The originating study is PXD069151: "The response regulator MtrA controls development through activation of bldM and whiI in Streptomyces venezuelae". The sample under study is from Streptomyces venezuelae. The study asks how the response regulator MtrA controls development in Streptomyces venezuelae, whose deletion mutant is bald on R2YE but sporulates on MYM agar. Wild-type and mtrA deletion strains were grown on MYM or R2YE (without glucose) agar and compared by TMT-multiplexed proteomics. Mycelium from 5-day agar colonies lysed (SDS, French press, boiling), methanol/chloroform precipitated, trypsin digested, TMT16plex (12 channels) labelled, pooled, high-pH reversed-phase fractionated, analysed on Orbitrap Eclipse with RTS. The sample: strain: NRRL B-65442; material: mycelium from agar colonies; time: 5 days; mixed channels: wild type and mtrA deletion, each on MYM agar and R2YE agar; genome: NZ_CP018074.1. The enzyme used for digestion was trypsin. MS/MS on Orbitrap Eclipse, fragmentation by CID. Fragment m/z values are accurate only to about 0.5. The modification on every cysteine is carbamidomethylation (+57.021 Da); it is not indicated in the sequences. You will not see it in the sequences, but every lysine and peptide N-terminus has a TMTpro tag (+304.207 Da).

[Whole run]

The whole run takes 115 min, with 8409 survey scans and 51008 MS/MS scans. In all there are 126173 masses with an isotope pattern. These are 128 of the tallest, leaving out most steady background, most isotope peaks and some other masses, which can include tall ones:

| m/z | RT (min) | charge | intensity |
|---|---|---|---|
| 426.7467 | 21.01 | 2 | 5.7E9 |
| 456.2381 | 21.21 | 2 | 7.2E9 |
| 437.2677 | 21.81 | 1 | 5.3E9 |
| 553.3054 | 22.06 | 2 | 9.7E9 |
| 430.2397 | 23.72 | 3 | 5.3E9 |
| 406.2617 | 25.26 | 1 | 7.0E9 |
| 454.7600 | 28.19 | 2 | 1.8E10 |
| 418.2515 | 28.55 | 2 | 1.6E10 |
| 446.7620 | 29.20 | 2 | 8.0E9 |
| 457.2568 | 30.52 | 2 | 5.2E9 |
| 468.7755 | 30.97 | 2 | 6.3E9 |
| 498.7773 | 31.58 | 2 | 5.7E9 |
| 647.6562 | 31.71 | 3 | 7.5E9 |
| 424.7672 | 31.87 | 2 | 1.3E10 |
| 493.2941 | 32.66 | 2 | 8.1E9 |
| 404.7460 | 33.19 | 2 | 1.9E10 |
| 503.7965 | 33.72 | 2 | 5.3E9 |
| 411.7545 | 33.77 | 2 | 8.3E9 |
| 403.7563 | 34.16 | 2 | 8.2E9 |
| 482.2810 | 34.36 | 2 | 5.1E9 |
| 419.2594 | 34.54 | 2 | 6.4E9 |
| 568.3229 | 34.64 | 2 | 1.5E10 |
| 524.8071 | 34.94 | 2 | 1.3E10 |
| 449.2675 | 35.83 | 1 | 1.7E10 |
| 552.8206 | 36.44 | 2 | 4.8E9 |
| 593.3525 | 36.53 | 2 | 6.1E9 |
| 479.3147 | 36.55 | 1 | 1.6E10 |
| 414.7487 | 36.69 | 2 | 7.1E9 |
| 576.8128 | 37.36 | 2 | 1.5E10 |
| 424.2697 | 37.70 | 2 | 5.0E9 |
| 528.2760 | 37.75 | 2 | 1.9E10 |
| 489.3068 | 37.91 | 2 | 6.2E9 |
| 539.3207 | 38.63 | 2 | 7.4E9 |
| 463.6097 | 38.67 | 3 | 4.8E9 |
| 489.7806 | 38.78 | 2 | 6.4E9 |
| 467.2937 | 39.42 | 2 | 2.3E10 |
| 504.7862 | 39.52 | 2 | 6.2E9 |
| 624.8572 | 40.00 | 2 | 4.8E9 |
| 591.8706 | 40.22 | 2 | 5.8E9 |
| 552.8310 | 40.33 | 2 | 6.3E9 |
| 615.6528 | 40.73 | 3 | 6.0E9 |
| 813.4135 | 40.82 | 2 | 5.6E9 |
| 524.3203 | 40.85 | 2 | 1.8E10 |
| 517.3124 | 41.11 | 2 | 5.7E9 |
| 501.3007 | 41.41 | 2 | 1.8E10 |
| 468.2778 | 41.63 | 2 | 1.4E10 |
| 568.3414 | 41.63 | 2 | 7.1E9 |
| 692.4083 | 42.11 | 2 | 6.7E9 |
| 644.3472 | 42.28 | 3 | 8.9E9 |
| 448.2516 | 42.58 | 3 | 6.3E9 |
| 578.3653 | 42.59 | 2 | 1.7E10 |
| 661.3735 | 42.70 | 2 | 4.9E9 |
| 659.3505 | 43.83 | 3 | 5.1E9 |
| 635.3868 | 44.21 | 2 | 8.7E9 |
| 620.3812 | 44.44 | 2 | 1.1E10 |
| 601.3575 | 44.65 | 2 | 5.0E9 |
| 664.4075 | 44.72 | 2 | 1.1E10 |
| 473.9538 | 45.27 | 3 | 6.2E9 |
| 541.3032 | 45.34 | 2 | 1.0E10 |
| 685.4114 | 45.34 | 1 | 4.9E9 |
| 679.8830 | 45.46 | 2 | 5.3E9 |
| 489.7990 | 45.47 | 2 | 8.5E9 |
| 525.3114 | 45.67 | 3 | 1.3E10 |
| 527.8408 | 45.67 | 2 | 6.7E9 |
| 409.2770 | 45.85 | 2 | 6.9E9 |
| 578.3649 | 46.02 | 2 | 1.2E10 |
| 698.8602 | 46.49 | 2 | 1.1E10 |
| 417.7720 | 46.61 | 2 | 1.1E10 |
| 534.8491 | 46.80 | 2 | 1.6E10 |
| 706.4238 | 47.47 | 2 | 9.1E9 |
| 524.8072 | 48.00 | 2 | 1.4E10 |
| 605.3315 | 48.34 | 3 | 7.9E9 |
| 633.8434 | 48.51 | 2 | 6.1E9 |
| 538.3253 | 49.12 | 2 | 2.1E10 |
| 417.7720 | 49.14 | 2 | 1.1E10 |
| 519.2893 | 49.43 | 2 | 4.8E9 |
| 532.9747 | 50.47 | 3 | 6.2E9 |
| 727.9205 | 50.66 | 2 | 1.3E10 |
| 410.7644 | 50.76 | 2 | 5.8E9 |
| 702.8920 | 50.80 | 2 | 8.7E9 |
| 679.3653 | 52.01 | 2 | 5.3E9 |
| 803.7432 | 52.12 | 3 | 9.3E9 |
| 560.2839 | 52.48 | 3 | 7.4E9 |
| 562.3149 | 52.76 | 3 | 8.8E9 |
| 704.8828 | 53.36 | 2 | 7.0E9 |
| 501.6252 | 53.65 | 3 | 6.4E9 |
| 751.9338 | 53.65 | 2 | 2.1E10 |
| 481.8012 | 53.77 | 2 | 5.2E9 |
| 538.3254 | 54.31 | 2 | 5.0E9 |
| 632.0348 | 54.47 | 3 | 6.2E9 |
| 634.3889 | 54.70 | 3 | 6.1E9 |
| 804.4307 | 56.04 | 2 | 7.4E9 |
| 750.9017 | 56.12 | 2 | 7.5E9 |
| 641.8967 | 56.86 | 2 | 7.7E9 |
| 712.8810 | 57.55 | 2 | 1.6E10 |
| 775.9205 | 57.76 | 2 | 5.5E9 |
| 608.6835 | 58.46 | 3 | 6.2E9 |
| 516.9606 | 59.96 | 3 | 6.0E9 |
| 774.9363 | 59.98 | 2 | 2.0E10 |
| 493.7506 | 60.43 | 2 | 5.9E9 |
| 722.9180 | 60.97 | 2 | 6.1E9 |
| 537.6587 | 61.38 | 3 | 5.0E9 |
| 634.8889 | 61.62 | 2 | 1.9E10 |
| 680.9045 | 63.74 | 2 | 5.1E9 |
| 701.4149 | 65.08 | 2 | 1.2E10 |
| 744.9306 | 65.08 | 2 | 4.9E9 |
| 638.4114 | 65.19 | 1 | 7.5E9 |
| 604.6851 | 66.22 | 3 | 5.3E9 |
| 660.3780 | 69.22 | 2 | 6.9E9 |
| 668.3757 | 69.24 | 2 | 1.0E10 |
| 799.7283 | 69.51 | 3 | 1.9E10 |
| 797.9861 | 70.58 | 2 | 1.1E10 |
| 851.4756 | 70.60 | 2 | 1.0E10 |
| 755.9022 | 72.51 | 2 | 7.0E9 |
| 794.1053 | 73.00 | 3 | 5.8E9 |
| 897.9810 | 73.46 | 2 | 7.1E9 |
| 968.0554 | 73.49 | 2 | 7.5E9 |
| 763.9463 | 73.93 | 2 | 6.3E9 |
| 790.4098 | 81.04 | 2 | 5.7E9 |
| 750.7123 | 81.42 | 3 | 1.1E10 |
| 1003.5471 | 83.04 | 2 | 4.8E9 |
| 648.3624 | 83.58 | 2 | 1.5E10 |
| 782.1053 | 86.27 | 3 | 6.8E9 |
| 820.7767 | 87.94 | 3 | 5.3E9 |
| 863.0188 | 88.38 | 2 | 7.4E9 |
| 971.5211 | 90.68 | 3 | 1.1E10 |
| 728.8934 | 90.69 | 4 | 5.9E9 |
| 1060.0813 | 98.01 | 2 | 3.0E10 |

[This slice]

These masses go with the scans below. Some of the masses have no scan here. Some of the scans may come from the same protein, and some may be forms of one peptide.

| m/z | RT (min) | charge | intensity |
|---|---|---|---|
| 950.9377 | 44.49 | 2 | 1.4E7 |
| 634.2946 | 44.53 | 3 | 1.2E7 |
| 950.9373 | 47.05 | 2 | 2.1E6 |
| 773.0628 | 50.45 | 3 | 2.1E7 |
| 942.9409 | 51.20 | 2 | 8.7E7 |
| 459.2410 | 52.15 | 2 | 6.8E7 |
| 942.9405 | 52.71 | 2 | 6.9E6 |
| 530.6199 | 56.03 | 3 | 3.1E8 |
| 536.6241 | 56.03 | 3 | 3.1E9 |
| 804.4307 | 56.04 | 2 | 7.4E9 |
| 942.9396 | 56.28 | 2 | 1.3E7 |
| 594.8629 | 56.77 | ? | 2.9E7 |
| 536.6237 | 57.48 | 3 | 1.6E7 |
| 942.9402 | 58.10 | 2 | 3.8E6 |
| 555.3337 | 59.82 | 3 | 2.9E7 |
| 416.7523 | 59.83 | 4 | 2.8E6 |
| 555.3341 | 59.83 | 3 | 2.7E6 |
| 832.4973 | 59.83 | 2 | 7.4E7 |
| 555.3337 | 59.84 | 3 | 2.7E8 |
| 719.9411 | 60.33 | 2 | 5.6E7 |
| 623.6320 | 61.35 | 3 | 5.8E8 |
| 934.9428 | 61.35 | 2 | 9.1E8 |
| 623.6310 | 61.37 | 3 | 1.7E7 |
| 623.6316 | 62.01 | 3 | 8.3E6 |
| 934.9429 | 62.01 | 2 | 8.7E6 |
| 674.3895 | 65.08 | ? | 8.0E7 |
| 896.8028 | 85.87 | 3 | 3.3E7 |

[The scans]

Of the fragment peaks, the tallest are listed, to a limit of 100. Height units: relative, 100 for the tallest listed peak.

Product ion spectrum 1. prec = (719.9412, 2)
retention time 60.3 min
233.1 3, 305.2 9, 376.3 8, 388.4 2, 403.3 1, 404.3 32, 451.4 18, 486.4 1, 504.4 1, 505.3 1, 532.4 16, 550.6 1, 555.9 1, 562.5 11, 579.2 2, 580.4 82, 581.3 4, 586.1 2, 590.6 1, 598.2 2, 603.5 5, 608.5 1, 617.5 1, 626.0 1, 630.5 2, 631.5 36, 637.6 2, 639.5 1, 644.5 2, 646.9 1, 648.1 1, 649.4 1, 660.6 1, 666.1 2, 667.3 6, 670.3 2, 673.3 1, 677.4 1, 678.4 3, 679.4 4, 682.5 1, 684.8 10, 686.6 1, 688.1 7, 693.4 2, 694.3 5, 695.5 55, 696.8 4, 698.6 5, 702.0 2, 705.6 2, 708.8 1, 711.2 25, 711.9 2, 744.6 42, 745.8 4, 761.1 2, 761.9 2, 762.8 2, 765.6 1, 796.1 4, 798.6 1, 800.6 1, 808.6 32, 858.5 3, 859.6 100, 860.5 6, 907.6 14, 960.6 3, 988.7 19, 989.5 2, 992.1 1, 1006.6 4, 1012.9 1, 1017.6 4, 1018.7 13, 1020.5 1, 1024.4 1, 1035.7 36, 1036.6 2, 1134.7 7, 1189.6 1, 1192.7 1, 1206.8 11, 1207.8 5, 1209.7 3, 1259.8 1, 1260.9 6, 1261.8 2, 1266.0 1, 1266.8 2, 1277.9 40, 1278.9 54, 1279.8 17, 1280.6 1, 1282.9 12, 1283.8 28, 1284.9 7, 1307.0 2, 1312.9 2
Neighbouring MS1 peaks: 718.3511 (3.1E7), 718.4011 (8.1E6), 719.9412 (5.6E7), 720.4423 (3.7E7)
Marked peaks:
376.3	a1
404.3	b1
451.4	y1
532.4	b2
562.5	y2-H2O
580.4	y2
581.3	y2 M+1
603.5	a3
631.5	b3
678.4	y3-NH3
695.5	y3
711.2	prec-H2O²⁺
744.6	b4
808.6	y4
859.6	b5
860.5	b5 M+1
907.6	y5
960.6	a6
988.7	b6
1017.6	y6-H2O
1018.7	y6-NH3
1035.7	y6
1036.6	y6 M+1
Possible peptides:
* VQVLDEK [99%]

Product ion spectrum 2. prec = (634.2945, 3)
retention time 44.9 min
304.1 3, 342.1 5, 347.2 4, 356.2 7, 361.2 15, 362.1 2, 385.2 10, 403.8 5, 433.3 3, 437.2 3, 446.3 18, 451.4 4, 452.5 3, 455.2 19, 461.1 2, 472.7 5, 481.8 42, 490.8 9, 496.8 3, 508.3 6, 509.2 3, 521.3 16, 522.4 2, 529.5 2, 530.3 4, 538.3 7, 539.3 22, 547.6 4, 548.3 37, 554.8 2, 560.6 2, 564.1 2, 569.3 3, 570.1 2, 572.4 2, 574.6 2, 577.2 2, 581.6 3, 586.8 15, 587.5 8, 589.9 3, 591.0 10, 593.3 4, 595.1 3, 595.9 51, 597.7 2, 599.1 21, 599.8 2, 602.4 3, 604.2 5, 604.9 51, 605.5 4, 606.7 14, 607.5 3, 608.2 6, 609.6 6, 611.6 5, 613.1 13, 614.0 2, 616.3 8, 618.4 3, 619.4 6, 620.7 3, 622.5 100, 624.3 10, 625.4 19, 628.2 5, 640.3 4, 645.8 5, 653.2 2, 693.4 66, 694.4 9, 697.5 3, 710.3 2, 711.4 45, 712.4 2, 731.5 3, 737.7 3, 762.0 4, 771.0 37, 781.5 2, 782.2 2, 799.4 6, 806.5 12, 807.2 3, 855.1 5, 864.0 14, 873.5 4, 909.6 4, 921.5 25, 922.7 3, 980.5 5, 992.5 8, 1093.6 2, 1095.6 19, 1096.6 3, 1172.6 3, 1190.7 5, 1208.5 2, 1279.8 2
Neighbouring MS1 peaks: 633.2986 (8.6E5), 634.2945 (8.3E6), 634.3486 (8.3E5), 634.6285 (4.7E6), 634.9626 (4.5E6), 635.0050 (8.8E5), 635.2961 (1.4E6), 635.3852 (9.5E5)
Marked peaks:
361.2	y3
362.1	y3 M+1
403.8	y7²⁺
481.8	b7-H2O²⁺
490.8	b7²⁺
496.8	y9²⁺
508.3	y4
548.3	b8²⁺
586.8	y11-H2O²⁺
595.9	y11²⁺
604.9	b9²⁺
622.5	y5
624.3	b3
693.4	y6
694.4	y6 M+1
711.4	b4
712.4	b4 M+1
799.4	b13²⁺
806.5	y7
864.0	b14²⁺
909.6	b6
921.5	y8
922.7	y8 M+1
980.5	b7
992.5	y9
1093.6	y10
1095.6	b8
1096.6	b8 M+1
1279.8	b10
Possible peptides:
* GM[Oxidation]DSPTADIANM[Oxidation]GER [99%]

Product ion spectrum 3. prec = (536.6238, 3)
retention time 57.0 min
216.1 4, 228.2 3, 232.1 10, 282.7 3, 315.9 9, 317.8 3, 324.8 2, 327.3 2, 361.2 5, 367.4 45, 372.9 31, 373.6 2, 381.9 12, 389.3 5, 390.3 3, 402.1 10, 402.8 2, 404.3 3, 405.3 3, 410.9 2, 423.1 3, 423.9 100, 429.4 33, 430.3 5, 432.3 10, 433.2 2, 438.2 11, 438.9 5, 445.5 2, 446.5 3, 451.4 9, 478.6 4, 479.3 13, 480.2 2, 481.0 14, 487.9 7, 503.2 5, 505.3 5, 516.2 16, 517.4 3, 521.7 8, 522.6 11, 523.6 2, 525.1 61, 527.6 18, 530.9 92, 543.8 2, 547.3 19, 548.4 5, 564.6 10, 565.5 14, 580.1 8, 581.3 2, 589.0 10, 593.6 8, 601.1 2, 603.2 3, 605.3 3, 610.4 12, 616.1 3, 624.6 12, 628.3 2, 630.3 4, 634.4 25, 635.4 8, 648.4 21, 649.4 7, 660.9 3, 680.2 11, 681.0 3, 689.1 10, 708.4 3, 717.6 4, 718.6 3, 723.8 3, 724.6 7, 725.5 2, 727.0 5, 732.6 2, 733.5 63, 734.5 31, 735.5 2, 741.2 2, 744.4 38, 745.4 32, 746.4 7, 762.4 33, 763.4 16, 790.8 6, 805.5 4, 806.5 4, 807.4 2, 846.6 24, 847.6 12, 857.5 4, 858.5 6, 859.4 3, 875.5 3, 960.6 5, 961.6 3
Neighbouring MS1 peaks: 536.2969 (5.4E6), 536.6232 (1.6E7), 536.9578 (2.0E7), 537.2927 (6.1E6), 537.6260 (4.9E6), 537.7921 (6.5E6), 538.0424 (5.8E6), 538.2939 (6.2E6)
Marked peaks:
232.1	y2
315.9	y6-H2O²⁺
361.2	y3
367.4	b4²⁺
372.9	y7-H2O²⁺
381.9	y7²⁺
423.9	b5²⁺
429.4	y8-H2O²⁺
432.3	y4
433.2	y4 M+1
438.2	y8²⁺
481.0	b6²⁺
487.9	y9²⁺
530.9	prec-H2O³⁺
547.3	y5
548.4	y5 M+1
589.0	b8²⁺
624.6	b9²⁺
634.4	b3
635.4	b3 M+1
648.4	y6
649.4	y6 M+1
689.1	b10²⁺
733.5	b4
734.5	b4 M+1
762.4	y7
763.4	y7 M+1
846.6	b5
847.6	b5 M+1
875.5	y8
960.6	b6
961.6	b6 M+1
Possible peptides:
* TVEVLNTDAEGR [99%]

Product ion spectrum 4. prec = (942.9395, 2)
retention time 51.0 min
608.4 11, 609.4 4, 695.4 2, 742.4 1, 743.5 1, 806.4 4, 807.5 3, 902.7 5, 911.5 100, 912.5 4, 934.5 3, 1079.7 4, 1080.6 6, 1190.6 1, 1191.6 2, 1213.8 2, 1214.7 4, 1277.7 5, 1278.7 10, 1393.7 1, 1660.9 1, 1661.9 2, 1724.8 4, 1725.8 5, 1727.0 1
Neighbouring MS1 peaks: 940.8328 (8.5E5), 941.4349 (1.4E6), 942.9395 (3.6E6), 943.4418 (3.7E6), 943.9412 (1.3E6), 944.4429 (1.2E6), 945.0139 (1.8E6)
Relative to scan 2, this peptide measures about 16.00 Da lighter. Recurring here: scan 2's y7. Shifted by that mass: that scan's b3 to 608.4, b4 to 695.4, b8 to 1079.7.
Marked peaks:
608.4	b3
609.4	b3 M+1
695.4	b4
806.4	y7
1079.7	b8
1190.6	y11
1277.7	y12
Possible peptides:
* GMDSPTADIANM[Oxidation]GER [60%]

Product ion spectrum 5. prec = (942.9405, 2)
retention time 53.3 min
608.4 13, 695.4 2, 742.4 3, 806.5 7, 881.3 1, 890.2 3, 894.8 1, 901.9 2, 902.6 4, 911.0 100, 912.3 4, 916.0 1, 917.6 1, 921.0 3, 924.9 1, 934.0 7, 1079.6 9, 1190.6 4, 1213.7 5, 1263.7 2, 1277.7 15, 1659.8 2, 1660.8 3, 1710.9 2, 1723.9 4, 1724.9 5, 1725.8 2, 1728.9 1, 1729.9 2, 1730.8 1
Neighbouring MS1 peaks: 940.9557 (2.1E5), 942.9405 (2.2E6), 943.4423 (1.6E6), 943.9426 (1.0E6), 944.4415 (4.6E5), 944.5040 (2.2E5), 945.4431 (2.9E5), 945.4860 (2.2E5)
Compared with scan 2, this peptide measures about 16.00 Da lighter. Recurring here: scan 2's y7. Shifted by that mass: that scan's b3 to 608.4, b4 to 695.4, b8 to 1079.6, b10 to 1263.7.
Marked peaks:
608.4	b3
695.4	b4
806.5	y7
934.0	prec-H2O²⁺
1079.6	b8
1190.6	y11
1263.7	b10
1277.7	y12
1710.9	b14
Possible peptides:
* GMDSPTADIANM[Oxidation]GER [90%]

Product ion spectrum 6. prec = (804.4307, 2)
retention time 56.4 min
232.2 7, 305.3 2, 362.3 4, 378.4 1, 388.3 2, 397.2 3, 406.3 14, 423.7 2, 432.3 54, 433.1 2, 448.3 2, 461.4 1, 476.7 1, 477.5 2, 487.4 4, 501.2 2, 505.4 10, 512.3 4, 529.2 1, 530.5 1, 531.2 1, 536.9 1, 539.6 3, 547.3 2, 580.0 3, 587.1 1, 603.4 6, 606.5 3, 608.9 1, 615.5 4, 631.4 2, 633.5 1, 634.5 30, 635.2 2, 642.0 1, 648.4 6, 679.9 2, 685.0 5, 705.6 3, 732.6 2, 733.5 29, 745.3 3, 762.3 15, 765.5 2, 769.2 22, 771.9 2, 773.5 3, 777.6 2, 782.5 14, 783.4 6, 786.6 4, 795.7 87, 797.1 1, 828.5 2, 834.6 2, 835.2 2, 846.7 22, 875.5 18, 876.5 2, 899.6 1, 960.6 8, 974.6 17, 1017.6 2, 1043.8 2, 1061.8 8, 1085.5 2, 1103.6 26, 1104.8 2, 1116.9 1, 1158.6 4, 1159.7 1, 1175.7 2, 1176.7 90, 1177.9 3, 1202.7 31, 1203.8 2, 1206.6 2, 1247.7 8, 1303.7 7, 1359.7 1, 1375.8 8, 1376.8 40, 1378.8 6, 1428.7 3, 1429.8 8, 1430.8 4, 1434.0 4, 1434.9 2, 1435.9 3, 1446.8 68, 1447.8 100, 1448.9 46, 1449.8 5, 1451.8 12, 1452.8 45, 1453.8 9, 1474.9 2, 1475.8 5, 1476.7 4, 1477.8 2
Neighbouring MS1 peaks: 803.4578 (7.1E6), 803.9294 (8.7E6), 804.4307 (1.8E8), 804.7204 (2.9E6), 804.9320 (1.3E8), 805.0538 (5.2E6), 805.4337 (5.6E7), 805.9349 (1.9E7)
The same neutral mass as scan 3, in a different charge state. The peaks in common include scan 3's b5, b6, y2, y4, y5, y6, y7 and y8.
Marked peaks:
232.2	y2
406.3	b1
432.3	y4
433.1	y4 M+1
487.4	b2-H2O
505.4	b2
547.3	y5
606.5	a3
634.5	b3
648.4	y6
705.6	a4
733.5	b4
745.3	y7-NH3
762.3	y7
795.7	prec-H2O²⁺
846.7	b5
875.5	y8
876.5	y8 M+1
960.6	b6
974.6	y9
1061.8	b7
1103.6	y10
1104.8	y10 M+1
1176.7	b8
1177.9	b8 M+1
1202.7	y11
1203.8	y11 M+1
1247.7	b9
1376.8	b10
1434.0	b11
1434.9	b11 M+1
Possible peptides:
* TVEVLNTDAEGR [99%]

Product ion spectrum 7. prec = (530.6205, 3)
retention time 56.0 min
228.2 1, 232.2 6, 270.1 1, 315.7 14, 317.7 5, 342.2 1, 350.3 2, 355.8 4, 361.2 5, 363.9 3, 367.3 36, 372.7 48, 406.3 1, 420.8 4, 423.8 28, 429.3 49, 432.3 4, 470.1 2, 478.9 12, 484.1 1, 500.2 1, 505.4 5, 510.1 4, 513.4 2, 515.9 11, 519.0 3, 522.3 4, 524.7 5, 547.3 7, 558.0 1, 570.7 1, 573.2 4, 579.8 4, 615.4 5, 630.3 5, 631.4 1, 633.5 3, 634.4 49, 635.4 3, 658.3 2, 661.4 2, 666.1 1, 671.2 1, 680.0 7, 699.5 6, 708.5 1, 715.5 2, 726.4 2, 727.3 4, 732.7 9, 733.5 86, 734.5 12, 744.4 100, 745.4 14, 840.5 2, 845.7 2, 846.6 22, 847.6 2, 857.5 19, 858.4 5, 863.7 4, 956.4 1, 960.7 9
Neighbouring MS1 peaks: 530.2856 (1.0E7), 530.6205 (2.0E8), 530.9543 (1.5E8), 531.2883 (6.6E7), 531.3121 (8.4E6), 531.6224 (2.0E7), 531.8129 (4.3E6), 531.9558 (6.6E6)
Against scan 6, this peptide measures about 18.01 Da lighter. The peaks in common include that scan's b2, b3, b4, b5, b6, y2, y4 and y5. Moved by the same mass: that scan's y6 to 630.3, y7 to 744.4, y8 to 857.5.
Marked peaks:
232.2	y2
315.7	y6²⁺
361.2	y3
367.3	b4²⁺
372.7	y7²⁺
423.8	b5²⁺
429.3	y8²⁺
432.3	y4
478.9	y9²⁺
505.4	b2
522.3	b7²⁺
547.3	y5
615.4	b9²⁺
630.3	y6
631.4	y6 M+1
634.4	b3
635.4	b3 M+1
680.0	b10²⁺
699.5	b11-H2O²⁺
727.3	y7-NH3
733.5	b4
734.5	b4 M+1
744.4	y7
745.4	y7 M+1
840.5	y8-NH3
846.6	b5
847.6	b5 M+1
857.5	y8
858.4	y8 M+1
960.7	b6
Possible peptides:
* TVEVLNT[Dehydrated]DAEGR [85%]

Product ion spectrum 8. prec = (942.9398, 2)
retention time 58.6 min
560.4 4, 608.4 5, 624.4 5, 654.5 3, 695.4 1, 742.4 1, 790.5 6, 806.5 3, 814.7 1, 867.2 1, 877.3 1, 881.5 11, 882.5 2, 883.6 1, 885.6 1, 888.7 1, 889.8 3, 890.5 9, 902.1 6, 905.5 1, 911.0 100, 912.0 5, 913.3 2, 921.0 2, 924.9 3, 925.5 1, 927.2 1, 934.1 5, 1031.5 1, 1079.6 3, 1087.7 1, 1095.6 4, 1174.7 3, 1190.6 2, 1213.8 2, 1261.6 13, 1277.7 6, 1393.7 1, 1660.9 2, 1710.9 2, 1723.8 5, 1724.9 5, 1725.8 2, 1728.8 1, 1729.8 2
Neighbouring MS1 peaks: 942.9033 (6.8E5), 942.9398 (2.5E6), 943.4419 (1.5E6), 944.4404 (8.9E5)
Marked peaks:
624.4	b3
881.5	a6
934.1	prec-H2O²⁺
1095.6	b8
1174.7	y11
1190.6	b9-H2O
1261.6	y12
1393.7	b11
1710.9	b14
Possible peptides:
* GM[Oxidation]DSPTADIANMGER [75%]
* GMDSPTADIANM[Oxidation]GER [15%]
The peaks do not settle the modification site.

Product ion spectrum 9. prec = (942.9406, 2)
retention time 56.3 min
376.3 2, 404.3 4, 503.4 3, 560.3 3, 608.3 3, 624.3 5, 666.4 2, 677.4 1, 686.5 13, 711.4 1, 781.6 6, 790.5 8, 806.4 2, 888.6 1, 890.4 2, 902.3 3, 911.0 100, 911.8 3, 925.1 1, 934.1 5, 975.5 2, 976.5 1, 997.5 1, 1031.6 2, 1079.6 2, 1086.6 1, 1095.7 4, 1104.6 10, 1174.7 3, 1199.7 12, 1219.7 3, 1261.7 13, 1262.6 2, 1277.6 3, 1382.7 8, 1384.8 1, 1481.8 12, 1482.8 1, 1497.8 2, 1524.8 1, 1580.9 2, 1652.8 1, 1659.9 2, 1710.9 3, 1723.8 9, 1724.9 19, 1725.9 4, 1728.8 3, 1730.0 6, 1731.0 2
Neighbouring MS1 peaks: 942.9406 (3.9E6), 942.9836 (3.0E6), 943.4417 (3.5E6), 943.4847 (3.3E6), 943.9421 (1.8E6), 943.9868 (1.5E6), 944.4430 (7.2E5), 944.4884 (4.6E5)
Relative to scan 2, this peptide measures about 16.00 Da lighter. Recurring here: that scan's b3, b4 and b8. Shifted by that mass: that scan's y6 to 677.4.
Marked peaks:
624.3	b3
677.4	y6
711.4	b4
790.5	y7 or b5-H2O
934.1	prec-H2O²⁺
1095.7	b8
1174.7	y11
1261.7	y12
1262.6	y12 M+1
1524.8	b12
1710.9	b14
Possible peptides:
* GM[Oxidation]DSPTADIANMGER [90%]

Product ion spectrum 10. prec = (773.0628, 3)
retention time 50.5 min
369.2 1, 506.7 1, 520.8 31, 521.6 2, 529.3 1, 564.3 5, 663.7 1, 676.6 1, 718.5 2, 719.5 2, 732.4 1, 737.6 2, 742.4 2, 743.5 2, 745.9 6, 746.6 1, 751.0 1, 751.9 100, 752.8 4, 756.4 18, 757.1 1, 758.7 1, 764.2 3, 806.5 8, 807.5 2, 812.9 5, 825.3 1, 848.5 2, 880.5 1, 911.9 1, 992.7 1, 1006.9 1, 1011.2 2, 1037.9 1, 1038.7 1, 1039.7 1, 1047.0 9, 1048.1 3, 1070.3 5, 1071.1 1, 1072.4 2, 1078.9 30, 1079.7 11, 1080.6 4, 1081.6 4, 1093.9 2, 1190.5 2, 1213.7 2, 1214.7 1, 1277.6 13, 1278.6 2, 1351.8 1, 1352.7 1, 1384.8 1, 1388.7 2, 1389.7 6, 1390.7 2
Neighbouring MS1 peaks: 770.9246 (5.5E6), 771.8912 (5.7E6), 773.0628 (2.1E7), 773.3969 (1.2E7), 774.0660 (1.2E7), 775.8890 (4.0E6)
Against scan 2, this peptide measures about 416.30 Da heavier. Recurring here: that scan's y7. Shifted by that mass, divided by the ion's charge: that scan's b8²⁺ to 756.4 (b9²⁺ here), b9²⁺ to 812.9 (b10²⁺ here), b14²⁺ to 1072.4 (b15²⁺ here).
Marked peaks:
520.8	b4²⁺
564.3	b5²⁺
737.6	b1
756.4	b9²⁺
806.5	y7
807.5	y7 M+1
812.9	b10²⁺
848.5	b11²⁺
1072.4	b15²⁺
1190.5	y11
1277.6	y12
1278.6	y12 M+1
Possible peptides:
* KGMDSPTADIANM[Oxidation]GER [99%]

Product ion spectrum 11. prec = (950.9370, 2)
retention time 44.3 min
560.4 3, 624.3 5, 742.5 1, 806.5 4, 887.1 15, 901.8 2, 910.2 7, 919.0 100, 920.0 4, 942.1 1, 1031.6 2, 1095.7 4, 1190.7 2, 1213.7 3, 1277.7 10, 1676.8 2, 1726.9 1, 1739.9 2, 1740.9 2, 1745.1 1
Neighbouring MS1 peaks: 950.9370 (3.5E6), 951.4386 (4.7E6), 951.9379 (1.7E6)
Same neutral mass as scan 2, at another charge. The peaks in common include scan 2's b3, b8 and y7.
Marked peaks:
624.3	b3
806.5	y7
1095.7	b8
1277.7	y12
1726.9	b14
Possible peptides:
* GM[Oxidation]DSPTADIANM[Oxidation]GER [90%]

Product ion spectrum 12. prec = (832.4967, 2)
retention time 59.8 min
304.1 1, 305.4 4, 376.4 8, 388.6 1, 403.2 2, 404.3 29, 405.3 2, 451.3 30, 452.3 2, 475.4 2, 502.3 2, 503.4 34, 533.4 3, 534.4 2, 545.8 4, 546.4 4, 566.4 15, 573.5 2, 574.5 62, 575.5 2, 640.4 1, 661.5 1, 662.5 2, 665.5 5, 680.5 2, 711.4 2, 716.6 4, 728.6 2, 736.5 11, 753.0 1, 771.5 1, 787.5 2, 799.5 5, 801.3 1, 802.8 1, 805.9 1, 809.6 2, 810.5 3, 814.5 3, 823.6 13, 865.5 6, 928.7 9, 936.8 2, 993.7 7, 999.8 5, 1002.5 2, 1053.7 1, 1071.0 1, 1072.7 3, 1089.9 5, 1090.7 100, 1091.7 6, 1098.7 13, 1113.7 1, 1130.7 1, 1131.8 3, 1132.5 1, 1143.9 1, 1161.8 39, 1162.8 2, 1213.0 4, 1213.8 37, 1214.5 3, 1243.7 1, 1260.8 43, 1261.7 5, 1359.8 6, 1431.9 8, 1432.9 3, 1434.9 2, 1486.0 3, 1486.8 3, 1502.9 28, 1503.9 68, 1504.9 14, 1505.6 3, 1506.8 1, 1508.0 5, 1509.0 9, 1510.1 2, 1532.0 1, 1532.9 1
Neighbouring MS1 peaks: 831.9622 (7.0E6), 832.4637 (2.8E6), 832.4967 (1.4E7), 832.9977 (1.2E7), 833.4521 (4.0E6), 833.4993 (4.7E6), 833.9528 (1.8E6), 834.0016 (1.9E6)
Marked peaks:
376.4	a1
404.3	b1
405.3	b1 M+1
451.3	y1
452.3	y1 M+1
503.4	b2
545.8	y8²⁺
546.4	a3
566.4	y2
574.5	b3
575.5	b3 M+1
665.5	y3
728.6	b5
736.5	y4
799.5	b6
823.6	prec-H2O²⁺
865.5	y5
928.7	b7
993.7	y7
999.8	b8
1072.7	y8-H2O
1090.7	y8
1091.7	y8 M+1
1098.7	b9
1161.8	y9
1162.8	y9 M+1
1213.8	b10
1260.8	y10
1261.7	y10 M+1
Possible peptides:
* VVAPGAEAVDK [99%]

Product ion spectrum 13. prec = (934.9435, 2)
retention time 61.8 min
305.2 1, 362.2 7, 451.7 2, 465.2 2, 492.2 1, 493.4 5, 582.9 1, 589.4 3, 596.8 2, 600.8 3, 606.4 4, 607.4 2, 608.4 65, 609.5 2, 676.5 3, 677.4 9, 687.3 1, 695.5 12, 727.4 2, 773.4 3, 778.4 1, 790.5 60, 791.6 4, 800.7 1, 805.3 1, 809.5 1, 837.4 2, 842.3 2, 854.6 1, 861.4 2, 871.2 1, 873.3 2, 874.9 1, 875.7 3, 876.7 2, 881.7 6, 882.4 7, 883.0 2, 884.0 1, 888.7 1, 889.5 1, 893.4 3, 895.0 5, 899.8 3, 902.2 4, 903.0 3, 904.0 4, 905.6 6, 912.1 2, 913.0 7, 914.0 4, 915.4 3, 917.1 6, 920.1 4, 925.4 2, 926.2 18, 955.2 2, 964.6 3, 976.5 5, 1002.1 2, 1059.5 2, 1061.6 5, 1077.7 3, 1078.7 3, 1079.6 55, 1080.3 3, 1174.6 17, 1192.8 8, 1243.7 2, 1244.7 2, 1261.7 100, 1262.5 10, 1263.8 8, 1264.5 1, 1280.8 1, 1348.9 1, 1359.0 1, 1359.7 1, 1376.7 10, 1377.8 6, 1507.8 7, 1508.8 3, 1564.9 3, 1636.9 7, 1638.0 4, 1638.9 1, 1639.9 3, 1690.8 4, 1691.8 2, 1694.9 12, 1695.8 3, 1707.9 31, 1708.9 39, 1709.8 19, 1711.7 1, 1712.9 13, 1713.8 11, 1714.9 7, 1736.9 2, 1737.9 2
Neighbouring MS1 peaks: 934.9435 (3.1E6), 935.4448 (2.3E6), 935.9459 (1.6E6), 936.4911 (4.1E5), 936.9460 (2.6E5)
Compared with scan 5, this peptide measures about 15.99 Da lighter. Shared peaks include that scan's b3, b4, b8 and b10. Shifted by that mass: scan 5's b14 to 1694.9, y7 to 790.5, y11 to 1174.6, y12 to 1261.7.
Marked peaks:
362.2	b1
493.4	b2
589.4	y5-NH3
606.4	y5
607.4	y5 M+1
608.4	b3
609.5	b3 M+1
677.4	y6 or b4-H2O
695.5	b4
773.4	y7-NH3
790.5	y7
791.6	y7 M+1
893.4	b6
905.6	y8
926.2	prec-H2O²⁺
964.6	b7
976.5	y9
1061.6	b8-H2O
1077.7	y10
1079.6	b8
1174.6	y11
1192.8	b9
1244.7	y12-NH3
1261.7	y12
1262.5	y12 M+1
1263.8	b10
1376.7	y13
1377.8	b11
1507.8	y14
1508.8	b12
1694.9	b14
1695.8	b14 M+1
Possible peptides:
* GMDSPTADIANMGER [99%]

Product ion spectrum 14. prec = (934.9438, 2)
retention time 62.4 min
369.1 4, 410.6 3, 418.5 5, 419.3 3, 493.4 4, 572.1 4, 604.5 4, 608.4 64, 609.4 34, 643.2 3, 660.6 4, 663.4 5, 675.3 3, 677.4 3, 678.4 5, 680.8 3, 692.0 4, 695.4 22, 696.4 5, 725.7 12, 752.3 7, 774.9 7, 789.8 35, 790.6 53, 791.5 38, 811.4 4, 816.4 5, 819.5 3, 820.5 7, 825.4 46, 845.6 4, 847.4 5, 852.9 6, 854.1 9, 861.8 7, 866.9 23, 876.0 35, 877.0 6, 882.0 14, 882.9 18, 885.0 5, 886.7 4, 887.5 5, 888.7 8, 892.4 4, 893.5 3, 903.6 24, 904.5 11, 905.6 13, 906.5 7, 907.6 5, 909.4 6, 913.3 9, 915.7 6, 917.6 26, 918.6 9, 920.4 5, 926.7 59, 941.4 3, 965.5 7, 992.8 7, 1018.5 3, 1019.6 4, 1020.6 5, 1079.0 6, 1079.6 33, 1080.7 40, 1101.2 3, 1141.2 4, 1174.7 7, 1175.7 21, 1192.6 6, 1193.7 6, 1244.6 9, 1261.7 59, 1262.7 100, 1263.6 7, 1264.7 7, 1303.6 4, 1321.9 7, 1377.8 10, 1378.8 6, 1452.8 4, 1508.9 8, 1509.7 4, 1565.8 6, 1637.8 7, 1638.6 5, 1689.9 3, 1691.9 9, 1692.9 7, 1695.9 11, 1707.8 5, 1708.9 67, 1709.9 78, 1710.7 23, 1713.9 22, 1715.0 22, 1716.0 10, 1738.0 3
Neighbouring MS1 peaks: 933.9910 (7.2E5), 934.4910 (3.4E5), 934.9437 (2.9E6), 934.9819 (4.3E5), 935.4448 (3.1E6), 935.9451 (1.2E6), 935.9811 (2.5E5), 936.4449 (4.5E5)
The same precursor as scan 13. Recurring here: scan 13's b6, b8, b9, b11, b12, y7, y8 and y12.
Marked peaks:
493.4	b2
608.4	b3
695.4	b4
696.4	b4 M+1
790.6	y7
887.5	y8-H2O
893.5	b6
905.6	y8
906.5	y8 M+1
1079.6	b8
1175.7	b9-NH3
1192.6	b9
1244.6	y12-NH3
1261.7	y12
1377.8	b11
1378.8	b11 M+1
1508.9	b12
1509.7	b12 M+1
1565.8	b13
Possible peptides:
* GMDSPTADIANMGER [99%]

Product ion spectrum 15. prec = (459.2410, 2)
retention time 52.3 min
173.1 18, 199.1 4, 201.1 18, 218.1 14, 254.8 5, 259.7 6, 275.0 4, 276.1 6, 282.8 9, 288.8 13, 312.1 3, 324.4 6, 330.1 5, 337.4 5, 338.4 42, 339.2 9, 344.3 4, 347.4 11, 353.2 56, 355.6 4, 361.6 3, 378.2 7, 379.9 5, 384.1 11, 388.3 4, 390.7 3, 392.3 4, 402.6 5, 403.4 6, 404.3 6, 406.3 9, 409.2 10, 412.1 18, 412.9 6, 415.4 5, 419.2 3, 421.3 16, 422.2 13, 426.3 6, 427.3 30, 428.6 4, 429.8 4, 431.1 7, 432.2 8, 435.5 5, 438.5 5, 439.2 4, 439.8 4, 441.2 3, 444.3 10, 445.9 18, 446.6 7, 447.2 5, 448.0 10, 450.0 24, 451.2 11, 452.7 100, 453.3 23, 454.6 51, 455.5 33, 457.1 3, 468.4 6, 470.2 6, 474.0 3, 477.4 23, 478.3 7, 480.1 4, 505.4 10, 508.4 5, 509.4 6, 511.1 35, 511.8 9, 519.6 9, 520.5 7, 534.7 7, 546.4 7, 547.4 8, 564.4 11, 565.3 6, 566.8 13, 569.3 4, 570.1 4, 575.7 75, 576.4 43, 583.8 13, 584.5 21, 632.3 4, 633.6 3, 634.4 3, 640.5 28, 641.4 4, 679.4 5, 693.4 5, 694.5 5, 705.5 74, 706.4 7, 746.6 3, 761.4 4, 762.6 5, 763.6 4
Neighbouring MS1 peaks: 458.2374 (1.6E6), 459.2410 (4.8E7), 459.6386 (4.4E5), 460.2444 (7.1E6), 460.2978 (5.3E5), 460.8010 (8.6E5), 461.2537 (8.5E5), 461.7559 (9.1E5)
Marked peaks: -
Possible peptides: no reliable match

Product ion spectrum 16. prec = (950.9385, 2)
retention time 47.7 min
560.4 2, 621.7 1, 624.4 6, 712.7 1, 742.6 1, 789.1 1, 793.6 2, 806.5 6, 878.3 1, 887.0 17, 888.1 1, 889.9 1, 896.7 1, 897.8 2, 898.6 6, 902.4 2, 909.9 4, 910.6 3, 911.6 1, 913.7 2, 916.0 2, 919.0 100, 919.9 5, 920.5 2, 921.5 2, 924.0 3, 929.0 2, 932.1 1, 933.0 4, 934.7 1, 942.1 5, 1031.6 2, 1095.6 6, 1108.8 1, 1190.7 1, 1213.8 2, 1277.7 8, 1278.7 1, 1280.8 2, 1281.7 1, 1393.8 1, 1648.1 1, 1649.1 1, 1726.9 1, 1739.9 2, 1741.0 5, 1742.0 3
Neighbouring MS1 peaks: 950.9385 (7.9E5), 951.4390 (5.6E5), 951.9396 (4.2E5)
Same neutral mass as scan 2, at another charge, but 3 min later. The peaks in common include scan 2's b3, b8 and y7.
Marked peaks:
624.4	b3
806.5	y7
942.1	prec-H2O²⁺
1095.6	b8
1277.7	y12
1278.7	y12 M+1
Possible peptides:
* GM[Oxidation]DSPTADIANM[Oxidation]GER [90%]

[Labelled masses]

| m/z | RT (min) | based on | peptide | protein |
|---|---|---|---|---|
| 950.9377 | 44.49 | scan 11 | GM[Oxidation]DSPTADIANM[Oxidation]GER | pepA |
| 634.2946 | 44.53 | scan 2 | GM[Oxidation]DSPTADIANM[Oxidation]GER | pepA |
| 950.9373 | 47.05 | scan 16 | GM[Oxidation]DSPTADIANM[Oxidation]GER | pepA |
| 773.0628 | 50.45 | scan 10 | KGMDSPTADIANM[Oxidation]GER | pepA |
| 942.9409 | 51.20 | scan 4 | GMDSPTADIANM[Oxidation]GER (uncertain) | pepA, if the peptide is right |
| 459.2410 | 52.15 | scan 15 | unlabelled | - |
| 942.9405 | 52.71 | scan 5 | GMDSPTADIANM[Oxidation]GER | pepA |
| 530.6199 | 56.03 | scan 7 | TVEVLNT[Dehydrated]DAEGR | pepA |
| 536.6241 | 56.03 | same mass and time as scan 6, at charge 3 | TVEVLNTDAEGR | pepA |
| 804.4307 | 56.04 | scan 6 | TVEVLNTDAEGR | pepA |
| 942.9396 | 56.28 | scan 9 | GM[Oxidation]DSPTADIANMGER | pepA |
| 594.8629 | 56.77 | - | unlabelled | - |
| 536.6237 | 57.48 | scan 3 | TVEVLNTDAEGR | pepA |
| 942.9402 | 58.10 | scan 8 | GM[Oxidation]DSPTADIANMGER (site uncertain) | pepA |
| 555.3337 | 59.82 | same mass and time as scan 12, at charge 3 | VVAPGAEAVDK | pepA |
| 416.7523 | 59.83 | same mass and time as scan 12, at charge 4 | VVAPGAEAVDK | pepA |
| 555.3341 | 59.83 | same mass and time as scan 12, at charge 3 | VVAPGAEAVDK | pepA |
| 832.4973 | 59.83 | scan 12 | VVAPGAEAVDK | pepA |
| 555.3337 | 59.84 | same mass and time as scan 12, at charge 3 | VVAPGAEAVDK | pepA |
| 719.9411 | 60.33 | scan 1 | VQVLDEK | pepA |
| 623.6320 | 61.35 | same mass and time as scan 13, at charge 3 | GMDSPTADIANMGER | pepA |
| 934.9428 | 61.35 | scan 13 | GMDSPTADIANMGER | pepA |
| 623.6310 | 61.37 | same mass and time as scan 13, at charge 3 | GMDSPTADIANMGER | pepA |
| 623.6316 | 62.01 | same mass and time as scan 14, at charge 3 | GMDSPTADIANMGER | pepA |
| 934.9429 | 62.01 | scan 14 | GMDSPTADIANMGER | pepA |
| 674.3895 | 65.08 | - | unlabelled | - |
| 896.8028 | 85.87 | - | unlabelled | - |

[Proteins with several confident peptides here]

- Scans 1, 2, 3, 5, 6, 7, 8, 9, 10, 11, 12, 13, 14 and 16: 5 peptides of Probable cytosol aminopeptidase (pepA, A0A5P2BC10). These scans cover residues 34-44, 229-235, 352-363 and 435-450 of its 515 residues. Scan 4 may belong here too.